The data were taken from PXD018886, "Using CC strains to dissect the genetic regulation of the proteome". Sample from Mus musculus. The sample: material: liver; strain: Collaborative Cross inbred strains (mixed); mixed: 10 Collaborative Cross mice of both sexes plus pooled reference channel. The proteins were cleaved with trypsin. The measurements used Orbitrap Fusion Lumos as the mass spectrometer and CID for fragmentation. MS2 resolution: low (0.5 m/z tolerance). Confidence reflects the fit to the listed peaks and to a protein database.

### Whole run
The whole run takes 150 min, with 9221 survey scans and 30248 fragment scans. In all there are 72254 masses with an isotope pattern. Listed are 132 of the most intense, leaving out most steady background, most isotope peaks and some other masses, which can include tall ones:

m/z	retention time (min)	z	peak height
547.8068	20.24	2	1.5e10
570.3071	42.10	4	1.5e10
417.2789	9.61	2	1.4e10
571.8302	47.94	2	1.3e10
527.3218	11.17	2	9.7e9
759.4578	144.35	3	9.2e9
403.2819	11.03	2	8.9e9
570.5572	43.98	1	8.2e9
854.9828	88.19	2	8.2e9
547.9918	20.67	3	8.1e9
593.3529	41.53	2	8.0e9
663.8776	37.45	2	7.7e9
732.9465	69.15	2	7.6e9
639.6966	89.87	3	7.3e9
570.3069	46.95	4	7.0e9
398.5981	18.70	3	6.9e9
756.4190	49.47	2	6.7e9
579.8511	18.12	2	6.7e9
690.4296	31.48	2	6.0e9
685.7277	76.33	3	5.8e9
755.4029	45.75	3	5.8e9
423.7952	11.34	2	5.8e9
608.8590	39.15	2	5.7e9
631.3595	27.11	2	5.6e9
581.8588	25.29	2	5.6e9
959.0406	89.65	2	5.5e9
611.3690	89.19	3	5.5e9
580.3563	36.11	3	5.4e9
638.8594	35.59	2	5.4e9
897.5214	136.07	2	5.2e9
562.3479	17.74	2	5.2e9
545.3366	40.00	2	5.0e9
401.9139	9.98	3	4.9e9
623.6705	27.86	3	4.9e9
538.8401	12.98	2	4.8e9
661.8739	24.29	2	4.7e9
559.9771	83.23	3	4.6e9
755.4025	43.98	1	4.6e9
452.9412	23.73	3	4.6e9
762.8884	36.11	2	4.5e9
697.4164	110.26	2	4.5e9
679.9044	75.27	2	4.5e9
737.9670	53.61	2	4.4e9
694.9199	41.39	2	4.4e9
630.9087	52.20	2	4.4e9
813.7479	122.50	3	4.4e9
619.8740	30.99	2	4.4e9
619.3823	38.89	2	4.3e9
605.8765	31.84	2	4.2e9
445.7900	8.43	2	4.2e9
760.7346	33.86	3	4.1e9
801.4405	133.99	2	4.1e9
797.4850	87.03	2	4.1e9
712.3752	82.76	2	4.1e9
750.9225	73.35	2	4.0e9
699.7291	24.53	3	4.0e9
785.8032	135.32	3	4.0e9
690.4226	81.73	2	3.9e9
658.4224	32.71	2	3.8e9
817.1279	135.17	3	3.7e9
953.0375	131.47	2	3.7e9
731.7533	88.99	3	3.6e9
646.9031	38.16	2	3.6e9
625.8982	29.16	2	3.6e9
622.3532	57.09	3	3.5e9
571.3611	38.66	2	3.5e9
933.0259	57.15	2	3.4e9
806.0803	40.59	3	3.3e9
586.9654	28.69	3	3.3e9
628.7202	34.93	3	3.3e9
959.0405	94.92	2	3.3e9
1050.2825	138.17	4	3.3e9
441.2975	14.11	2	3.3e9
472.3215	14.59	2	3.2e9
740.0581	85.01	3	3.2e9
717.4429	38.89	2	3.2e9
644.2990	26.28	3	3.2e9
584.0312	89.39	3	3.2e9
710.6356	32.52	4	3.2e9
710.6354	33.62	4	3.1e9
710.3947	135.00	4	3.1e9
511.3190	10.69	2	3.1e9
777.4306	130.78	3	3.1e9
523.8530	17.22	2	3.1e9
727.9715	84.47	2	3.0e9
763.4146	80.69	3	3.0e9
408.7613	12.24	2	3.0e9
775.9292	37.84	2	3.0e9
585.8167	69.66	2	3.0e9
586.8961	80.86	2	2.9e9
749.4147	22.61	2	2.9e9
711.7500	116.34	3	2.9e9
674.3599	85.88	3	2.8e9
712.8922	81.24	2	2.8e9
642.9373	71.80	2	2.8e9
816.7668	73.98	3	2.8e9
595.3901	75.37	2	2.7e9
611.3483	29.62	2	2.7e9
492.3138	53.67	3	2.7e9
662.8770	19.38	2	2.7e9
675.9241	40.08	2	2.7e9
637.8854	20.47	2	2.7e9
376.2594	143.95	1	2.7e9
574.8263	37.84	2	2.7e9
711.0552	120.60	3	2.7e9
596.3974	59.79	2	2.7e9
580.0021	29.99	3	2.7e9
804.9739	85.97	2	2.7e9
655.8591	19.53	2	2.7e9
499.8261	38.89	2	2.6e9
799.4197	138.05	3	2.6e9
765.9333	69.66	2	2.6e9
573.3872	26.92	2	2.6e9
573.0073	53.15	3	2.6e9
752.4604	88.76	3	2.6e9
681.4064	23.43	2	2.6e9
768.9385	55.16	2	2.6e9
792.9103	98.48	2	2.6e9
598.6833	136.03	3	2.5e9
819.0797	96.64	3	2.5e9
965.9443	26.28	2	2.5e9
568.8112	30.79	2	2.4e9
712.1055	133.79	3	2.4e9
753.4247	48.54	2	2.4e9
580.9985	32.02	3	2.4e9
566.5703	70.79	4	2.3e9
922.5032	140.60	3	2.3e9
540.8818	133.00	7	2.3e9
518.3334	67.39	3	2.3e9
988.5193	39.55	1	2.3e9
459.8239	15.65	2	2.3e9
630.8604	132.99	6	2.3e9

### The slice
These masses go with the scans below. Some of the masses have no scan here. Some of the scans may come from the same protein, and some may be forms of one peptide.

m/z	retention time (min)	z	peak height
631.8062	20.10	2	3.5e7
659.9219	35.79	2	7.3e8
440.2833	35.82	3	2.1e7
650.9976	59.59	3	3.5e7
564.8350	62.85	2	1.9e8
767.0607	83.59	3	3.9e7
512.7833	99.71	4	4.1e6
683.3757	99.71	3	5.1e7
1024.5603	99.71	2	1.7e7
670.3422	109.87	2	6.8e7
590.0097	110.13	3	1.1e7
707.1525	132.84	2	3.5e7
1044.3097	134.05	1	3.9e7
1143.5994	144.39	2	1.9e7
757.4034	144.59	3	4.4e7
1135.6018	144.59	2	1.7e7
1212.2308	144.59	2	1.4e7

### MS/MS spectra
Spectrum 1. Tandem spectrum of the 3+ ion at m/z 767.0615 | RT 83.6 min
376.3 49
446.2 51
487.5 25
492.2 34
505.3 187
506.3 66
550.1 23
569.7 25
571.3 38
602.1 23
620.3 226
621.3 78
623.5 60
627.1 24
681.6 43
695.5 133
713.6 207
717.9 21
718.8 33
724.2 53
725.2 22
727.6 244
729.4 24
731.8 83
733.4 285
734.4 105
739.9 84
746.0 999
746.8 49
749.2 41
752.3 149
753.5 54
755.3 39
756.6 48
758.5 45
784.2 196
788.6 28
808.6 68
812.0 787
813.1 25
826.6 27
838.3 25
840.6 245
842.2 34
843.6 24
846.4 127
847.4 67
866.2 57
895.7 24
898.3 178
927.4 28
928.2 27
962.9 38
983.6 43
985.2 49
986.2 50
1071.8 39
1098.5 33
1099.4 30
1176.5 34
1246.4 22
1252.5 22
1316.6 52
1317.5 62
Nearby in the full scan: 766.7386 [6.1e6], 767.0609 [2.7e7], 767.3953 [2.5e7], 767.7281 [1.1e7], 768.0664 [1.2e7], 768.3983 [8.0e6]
Annotated peaks: 376.3 = y1, 446.2 = b2, 505.3 = y2, 506.3 = y2 13C, 620.3 = y3, 621.3 = y3 13C, 724.2 = b4, 725.2 = b4 13C, 727.6 = b10^2, 731.8 = y10^2, 733.4 = y4, 734.4 = y4 13C, 784.2 = b11^2, 838.3 = b5, 840.6 = b12^2, 846.4 = y5, 847.4 = y5 13C, 898.3 = b13^2, 927.4 = y13^2, 983.6 = y6, 1098.5 = b7, 1316.6 = b9
Match: [TMT6plex]-TDYDNFLM[Oxidation]AHLIN[Deamidated]EK[TMT6plex]
Certainty: secure
Source protein: Major urinary protein 11 (Mup11, P04938) (or a close relative)

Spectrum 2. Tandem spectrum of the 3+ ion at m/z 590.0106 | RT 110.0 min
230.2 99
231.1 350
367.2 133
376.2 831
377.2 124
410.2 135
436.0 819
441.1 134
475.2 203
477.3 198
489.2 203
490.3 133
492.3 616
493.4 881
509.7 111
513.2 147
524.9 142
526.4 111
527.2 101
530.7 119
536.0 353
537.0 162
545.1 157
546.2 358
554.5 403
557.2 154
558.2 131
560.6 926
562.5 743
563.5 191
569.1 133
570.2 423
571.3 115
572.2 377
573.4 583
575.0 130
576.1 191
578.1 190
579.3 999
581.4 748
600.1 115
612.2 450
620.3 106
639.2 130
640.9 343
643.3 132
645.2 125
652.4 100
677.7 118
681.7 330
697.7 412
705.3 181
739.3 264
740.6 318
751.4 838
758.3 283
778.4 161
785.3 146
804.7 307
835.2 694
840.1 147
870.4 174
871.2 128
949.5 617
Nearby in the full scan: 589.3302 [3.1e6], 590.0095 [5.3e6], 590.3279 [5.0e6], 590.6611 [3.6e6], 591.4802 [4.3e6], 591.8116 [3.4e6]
Annotated peaks: 492.3 = b7^2, 536.0 = b8^2, 570.2 = y6, 571.3 = y6 13C, 600.1 = b9^2, 705.3 = b11^2, 740.6 = b12^2, 785.3 = y8, 804.7 = b13^2, 840.1 = b14^2, 870.4 = b6
Match: [TMT6plex]-LQVSNVLSQPLAQAA
Certainty: uncertain
Source protein: Dolichyl-diphosphooligosaccharide--protein glycosyltransferase subunit 2 (Rpn2, Q9DBG6), if the peptide is right

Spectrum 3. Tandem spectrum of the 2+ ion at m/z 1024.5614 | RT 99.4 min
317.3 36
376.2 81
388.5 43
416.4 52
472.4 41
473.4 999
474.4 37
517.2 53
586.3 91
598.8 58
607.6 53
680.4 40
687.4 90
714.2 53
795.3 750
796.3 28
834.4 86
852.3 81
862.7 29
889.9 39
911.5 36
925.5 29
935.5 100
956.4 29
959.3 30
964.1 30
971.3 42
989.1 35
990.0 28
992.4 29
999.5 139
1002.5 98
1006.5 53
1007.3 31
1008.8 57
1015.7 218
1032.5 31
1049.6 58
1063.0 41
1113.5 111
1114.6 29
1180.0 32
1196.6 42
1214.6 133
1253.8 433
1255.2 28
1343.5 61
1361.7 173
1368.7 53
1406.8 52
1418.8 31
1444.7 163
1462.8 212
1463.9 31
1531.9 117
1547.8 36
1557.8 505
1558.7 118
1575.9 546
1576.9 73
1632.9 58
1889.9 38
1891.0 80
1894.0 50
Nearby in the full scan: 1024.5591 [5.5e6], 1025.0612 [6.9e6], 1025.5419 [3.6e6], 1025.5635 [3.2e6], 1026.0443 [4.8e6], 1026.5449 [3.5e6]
Annotated peaks: 317.3 = b1, 376.2 = y1, 388.5 = a2, 416.4 = b2, 473.4 = y2, 474.4 = y2 13C, 517.2 = b3, 586.3 = y3, 598.8 = y8^2, 680.4 = b4, 687.4 = y4, 795.3 = b5, 796.3 = b5 13C, 834.4 = y5 or b6-H2O, 852.3 = b6, 935.5 = y6, 999.5 = b7, 1015.7 = p-H2O^2, 1032.5 = y7-NH3, 1049.6 = y7, 1113.5 = b8, 1114.6 = b8 13C, 1214.6 = b9, 1253.8 = y9, 1343.5 = b10-H2O, 1361.7 = b10, 1368.7 = y10, 1444.7 = b11-H2O, 1462.8 = b11, 1463.9 = b11 13C, 1531.9 = y11, 1547.8 = a12, 1557.8 = b12-H2O, 1558.7 = b12-H2O 13C, 1575.9 = b12, 1576.9 = b12 13C, 1632.9 = y12
Match: [TMT6plex]-SVTYDGFNTFTIPK[TMT6plex]
Certainty: secure
Source protein: Major urinary protein 11 (Mup11, P04938) (or a close relative)

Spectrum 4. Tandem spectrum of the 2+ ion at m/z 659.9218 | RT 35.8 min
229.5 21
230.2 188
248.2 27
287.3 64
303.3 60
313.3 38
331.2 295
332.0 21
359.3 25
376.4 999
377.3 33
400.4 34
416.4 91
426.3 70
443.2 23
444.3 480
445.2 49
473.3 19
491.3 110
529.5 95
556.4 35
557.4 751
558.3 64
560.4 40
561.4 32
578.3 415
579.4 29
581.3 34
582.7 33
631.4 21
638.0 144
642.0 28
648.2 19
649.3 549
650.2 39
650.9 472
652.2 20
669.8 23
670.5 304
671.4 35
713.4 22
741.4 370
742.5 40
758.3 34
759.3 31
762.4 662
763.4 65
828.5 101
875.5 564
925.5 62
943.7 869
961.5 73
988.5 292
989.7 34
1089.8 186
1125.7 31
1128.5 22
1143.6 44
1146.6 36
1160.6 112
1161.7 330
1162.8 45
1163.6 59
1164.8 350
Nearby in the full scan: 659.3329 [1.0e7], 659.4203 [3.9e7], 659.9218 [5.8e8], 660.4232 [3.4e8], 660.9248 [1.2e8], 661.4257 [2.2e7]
Annotated peaks: 303.3 = a1, 331.2 = b1, 359.3 = y1-NH3, 376.4 = y1, 377.3 = y1 13C, 416.4 = a2, 426.3 = b2-H2O, 444.3 = b2, 445.2 = b2 13C, 473.3 = y2-H2O, 491.3 = y2, 529.5 = a3, 557.4 = b3, 558.3 = b3 13C, 560.4 = y3-H2O, 578.3 = y3, 579.4 = y3 13C, 631.4 = y4-H2O, 649.3 = y4, 650.2 = y4 13C, 650.9 = p-H2O^2, 670.5 = b4, 671.4 = b4 13C, 741.4 = b5, 742.5 = b5 13C, 762.4 = y5, 763.4 = y5 13C, 828.5 = b6, 875.5 = y6, 925.5 = b7-H2O, 943.7 = b7, 988.5 = y7, 989.7 = y7 13C
Match: [TMT6plex]-TIILASDK[TMT6plex]
Certainty: secure
Source protein: Major urinary protein 11 (Mup11, P04938) (or a close relative)

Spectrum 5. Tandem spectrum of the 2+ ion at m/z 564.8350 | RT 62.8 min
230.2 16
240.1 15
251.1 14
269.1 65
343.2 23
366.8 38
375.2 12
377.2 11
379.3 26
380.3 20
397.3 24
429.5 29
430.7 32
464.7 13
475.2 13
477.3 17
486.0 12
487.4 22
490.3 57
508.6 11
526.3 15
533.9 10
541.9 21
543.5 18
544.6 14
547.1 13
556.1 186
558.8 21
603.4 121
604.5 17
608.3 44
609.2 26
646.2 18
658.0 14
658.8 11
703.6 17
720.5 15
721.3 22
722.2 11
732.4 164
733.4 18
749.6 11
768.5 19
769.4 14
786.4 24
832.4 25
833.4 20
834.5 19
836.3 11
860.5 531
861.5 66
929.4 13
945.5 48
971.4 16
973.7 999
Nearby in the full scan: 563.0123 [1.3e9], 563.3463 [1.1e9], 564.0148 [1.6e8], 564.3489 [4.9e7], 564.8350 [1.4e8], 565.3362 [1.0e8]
Annotated peaks: 269.1 = y2, 343.2 = b1, 379.3 = y3-H2O, 397.3 = y3, 490.3 = b2, 556.1 = p-H2O^2, 603.4 = b3, 604.5 = b3 13C, 732.4 = b4, 733.4 = b4 13C, 786.4 = y6, 832.4 = a5, 860.5 = b5, 861.5 = b5 13C, 945.5 = a6, 973.7 = b6
Match: [TMT6plex]-LFLEQIH
Certainty: secure
Source protein: Major urinary protein 11 (Mup11, P04938) (or a close relative)

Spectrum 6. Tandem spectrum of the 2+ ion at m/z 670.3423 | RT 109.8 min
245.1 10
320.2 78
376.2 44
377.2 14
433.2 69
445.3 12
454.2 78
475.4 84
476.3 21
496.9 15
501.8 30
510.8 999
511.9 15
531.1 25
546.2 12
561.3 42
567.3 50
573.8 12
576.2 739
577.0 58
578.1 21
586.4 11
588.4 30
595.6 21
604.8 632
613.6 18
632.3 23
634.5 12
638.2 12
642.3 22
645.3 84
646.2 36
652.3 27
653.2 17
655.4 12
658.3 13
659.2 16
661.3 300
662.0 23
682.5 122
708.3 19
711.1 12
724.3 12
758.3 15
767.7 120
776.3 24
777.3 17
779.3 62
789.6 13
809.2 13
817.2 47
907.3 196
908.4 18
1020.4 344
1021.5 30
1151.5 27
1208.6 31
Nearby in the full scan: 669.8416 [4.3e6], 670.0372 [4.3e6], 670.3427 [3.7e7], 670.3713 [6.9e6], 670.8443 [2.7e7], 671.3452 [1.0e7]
Annotated peaks: 320.2 = y3, 433.2 = y4, 531.1 = b3, 561.3 = y5, 632.3 = b4, 661.3 = p-H2O^2, 779.3 = b5, 907.3 = b6, 908.4 = b6 13C, 1020.4 = b7, 1021.5 = b7 13C, 1151.5 = b8, 1208.6 = b9
Match: [TMT6plex]-DGETFQLMGL
Certainty: secure
Source protein: Major urinary protein 11 (Mup11, P04938) (or a close relative)

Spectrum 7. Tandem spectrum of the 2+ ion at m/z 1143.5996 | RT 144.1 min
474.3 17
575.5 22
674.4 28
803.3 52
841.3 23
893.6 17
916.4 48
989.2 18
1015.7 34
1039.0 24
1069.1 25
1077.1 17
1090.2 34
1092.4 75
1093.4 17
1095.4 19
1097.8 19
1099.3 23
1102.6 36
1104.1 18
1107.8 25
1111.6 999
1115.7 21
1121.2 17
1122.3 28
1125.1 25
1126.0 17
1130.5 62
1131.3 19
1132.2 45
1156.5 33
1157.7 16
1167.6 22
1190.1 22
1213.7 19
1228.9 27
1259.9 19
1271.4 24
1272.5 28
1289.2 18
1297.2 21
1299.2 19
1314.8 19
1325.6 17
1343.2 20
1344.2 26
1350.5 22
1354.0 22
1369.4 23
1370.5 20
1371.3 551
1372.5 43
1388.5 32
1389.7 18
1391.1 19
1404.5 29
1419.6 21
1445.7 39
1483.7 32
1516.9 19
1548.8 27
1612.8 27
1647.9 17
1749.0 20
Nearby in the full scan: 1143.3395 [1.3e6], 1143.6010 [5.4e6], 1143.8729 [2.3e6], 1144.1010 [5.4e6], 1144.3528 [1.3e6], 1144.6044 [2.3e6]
Annotated peaks: 575.5 = b3, 674.4 = b4, 803.3 = b5, 841.3 = y7, 916.4 = b6, 1015.7 = b7, 1102.6 = a8, 1130.5 = b8, 1156.5 = y10, 1271.4 = y11, 1445.7 = b11, 1483.7 = y13, 1612.8 = y14
Match: [TMT6plex]-PFTVEIVDSVEAYATM[Oxidation]LR
Certainty: probable
Source protein: Phosphoglucomutase-1 (Pgm1, Q9D0F9)

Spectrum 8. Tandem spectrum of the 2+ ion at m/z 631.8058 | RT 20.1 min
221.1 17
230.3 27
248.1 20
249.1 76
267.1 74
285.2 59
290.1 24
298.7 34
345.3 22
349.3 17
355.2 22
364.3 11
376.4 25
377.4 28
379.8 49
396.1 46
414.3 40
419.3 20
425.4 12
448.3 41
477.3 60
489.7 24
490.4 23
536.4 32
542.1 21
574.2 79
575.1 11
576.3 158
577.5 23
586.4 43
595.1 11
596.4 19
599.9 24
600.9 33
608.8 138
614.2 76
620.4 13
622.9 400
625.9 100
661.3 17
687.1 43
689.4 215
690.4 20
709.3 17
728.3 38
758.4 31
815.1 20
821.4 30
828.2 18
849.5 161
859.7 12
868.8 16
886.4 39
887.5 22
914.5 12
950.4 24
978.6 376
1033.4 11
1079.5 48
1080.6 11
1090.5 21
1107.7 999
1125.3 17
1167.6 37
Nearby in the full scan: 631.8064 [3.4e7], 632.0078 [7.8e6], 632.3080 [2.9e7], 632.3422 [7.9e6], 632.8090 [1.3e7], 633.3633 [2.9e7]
Annotated peaks: 267.1 = y2-H2O, 285.2 = y2, 377.4 = b1, 396.1 = y3-H2O, 414.3 = y3, 448.3 = b2, 574.2 = y4, 575.1 = y4 13C, 576.3 = b3, 622.9 = p-H2O^2, 689.4 = b4, 690.4 = b4 13C, 821.4 = a5, 849.5 = b5, 886.4 = y7, 887.5 = y7 13C, 978.6 = b6, 1090.5 = b7-NH3, 1107.7 = b7
Match: [TMT6plex]-FAQLC[Carbamidomethyl]EEH
Certainty: secure
Source protein: Major urinary protein 11 (Mup11, P04938) (or a close relative)

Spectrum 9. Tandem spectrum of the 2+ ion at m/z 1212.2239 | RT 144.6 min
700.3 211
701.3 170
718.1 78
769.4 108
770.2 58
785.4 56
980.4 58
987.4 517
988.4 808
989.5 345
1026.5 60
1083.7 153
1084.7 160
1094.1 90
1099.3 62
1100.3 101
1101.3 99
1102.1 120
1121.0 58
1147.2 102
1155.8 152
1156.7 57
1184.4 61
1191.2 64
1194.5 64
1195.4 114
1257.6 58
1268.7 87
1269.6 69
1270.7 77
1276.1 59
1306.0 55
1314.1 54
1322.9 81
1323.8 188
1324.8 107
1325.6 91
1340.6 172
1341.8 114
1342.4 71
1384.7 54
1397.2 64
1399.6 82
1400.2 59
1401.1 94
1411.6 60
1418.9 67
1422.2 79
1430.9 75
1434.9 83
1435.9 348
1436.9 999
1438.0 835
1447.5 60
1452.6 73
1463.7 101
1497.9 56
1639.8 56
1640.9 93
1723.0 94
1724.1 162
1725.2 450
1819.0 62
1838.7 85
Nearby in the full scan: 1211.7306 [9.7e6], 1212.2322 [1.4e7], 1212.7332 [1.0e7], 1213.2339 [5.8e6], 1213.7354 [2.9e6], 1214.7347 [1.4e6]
Annotated peaks: no ion series assigned
Match: no confident match

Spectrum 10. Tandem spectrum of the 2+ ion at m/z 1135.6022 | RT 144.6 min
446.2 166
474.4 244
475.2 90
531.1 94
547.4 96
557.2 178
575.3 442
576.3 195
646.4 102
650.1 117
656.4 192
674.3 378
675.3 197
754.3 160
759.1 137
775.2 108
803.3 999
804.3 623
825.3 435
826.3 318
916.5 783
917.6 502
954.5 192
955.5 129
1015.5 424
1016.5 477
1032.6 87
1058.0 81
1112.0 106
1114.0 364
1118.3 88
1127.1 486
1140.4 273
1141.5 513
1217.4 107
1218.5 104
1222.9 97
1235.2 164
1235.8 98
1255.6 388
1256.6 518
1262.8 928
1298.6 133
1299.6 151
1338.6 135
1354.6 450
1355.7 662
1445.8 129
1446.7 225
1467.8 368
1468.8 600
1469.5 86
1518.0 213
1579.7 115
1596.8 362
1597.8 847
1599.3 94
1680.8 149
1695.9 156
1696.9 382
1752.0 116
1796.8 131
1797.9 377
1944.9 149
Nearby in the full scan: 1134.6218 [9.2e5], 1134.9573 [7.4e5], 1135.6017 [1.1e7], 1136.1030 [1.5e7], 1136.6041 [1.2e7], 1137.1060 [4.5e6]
Relative to scan 7, the neutral mass is about 15.99 Da lighter. Recurring here: that scan's b3, b4, b5, b6, b7 and b11. Shifted by that mass: scan 7's y7 to 825.3, y10 to 1140.4, y11 to 1255.6, y13 to 1467.8, y14 to 1596.8.
Annotated peaks: 446.2 = a2, 474.4 = b2, 475.2 = b2 13C, 547.4 = a3, 557.2 = b3-H2O, 575.3 = b3, 576.3 = b3 13C, 646.4 = a4, 656.4 = b4-H2O, 674.3 = b4, 675.3 = b4 13C, 754.3 = y6, 803.3 = b5, 804.3 = b5 13C, 825.3 = y7, 916.5 = b6, 917.6 = b6 13C, 954.5 = y8, 955.5 = y8 13C, 1015.5 = b7, 1140.4 = y10, 1217.4 = b9, 1218.5 = b9 13C, 1255.6 = y11, 1298.6 = b10-H2O, 1354.6 = y12, 1445.8 = b11, 1467.8 = y13, 1579.7 = y14-NH3, 1596.8 = y14, 1695.9 = y15, 1796.8 = y16
Match: [TMT6plex]-PFTVEIVDSVEAYATMLR
Certainty: secure
Source protein: Phosphoglucomutase-1 (Pgm1, Q9D0F9)

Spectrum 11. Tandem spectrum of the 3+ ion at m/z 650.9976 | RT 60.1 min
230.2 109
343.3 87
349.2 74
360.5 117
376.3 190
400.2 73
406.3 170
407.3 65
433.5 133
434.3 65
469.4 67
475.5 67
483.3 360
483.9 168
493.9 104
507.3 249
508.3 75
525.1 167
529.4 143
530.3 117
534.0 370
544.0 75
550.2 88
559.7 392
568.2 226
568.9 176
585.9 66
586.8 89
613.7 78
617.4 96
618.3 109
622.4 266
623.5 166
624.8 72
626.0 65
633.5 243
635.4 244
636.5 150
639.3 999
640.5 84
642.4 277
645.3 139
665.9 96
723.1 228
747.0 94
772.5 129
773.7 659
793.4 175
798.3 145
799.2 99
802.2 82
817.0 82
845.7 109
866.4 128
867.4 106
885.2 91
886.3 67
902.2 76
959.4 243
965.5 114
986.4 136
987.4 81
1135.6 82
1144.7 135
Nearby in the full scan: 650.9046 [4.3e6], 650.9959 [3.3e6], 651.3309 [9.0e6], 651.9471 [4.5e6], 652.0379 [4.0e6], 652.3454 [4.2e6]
Annotated peaks: 349.2 = y3, 376.3 = a2, 406.3 = y4, 407.3 = y4 13C, 483.3 = b7^2, 493.9 = y9^2, 507.3 = y5, 508.3 = y5 13C, 534.0 = b8^2, 618.3 = y6-NH3, 622.4 = b4, 635.4 = y6, 645.3 = p-H2O^3, 723.1 = b11^2, 773.7 = b12^2, 798.3 = y7, 802.2 = b13^2, 845.7 = b14^2, 866.4 = b6, 965.5 = b7, 986.4 = y9, 987.4 = y9 13C, 1135.6 = b9-H2O
Match: [TMT6plex]-SSAFPFVTSYQTGSSR
Certainty: secure
Source protein: Immunity-related GTPase family M protein 1 (Irgm1, Q60766)

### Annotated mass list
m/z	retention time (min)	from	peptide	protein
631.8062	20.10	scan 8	[TMT6plex]-FAQLC[Carbamidomethyl]EEH	Mup11 (or a close relative)
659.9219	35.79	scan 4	[TMT6plex]-TIILASDK[TMT6plex]	Mup11 (or a close relative)
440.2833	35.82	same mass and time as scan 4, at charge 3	[TMT6plex]-TIILASDK[TMT6plex]	Mup11 (or a close relative)
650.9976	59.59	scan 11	[TMT6plex]-SSAFPFVTSYQTGSSR	Irgm1
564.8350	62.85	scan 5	[TMT6plex]-LFLEQIH	Mup11 (or a close relative)
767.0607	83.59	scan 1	[TMT6plex]-TDYDNFLM[Oxidation]AHLIN[Deamidated]EK[TMT6plex]	Mup11 (or a close relative)
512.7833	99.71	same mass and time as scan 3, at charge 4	[TMT6plex]-SVTYDGFNTFTIPK[TMT6plex]	Mup11 (or a close relative)
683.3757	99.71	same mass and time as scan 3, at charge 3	[TMT6plex]-SVTYDGFNTFTIPK[TMT6plex]	Mup11 (or a close relative)
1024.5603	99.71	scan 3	[TMT6plex]-SVTYDGFNTFTIPK[TMT6plex]	Mup11 (or a close relative)
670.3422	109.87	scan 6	[TMT6plex]-DGETFQLMGL	Mup11 (or a close relative)
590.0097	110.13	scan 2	[TMT6plex]-LQVSNVLSQPLAQAA (uncertain)	Rpn2, if the peptide is right
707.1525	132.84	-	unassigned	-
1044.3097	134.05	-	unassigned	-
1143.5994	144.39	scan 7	[TMT6plex]-PFTVEIVDSVEAYATM[Oxidation]LR	Pgm1
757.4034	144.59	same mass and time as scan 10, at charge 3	[TMT6plex]-PFTVEIVDSVEAYATMLR	Pgm1
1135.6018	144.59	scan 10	[TMT6plex]-PFTVEIVDSVEAYATMLR	Pgm1
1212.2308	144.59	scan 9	unassigned	-

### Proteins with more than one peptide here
- Scans 1, 3, 4, 5, 6 and 8: 6 peptides of Major urinary protein 11 (Mup11, P04938). These scans cover residues 40-47, 59-65, 100-138 and 153-160 of its 181 residues. Each could also come from a close relative.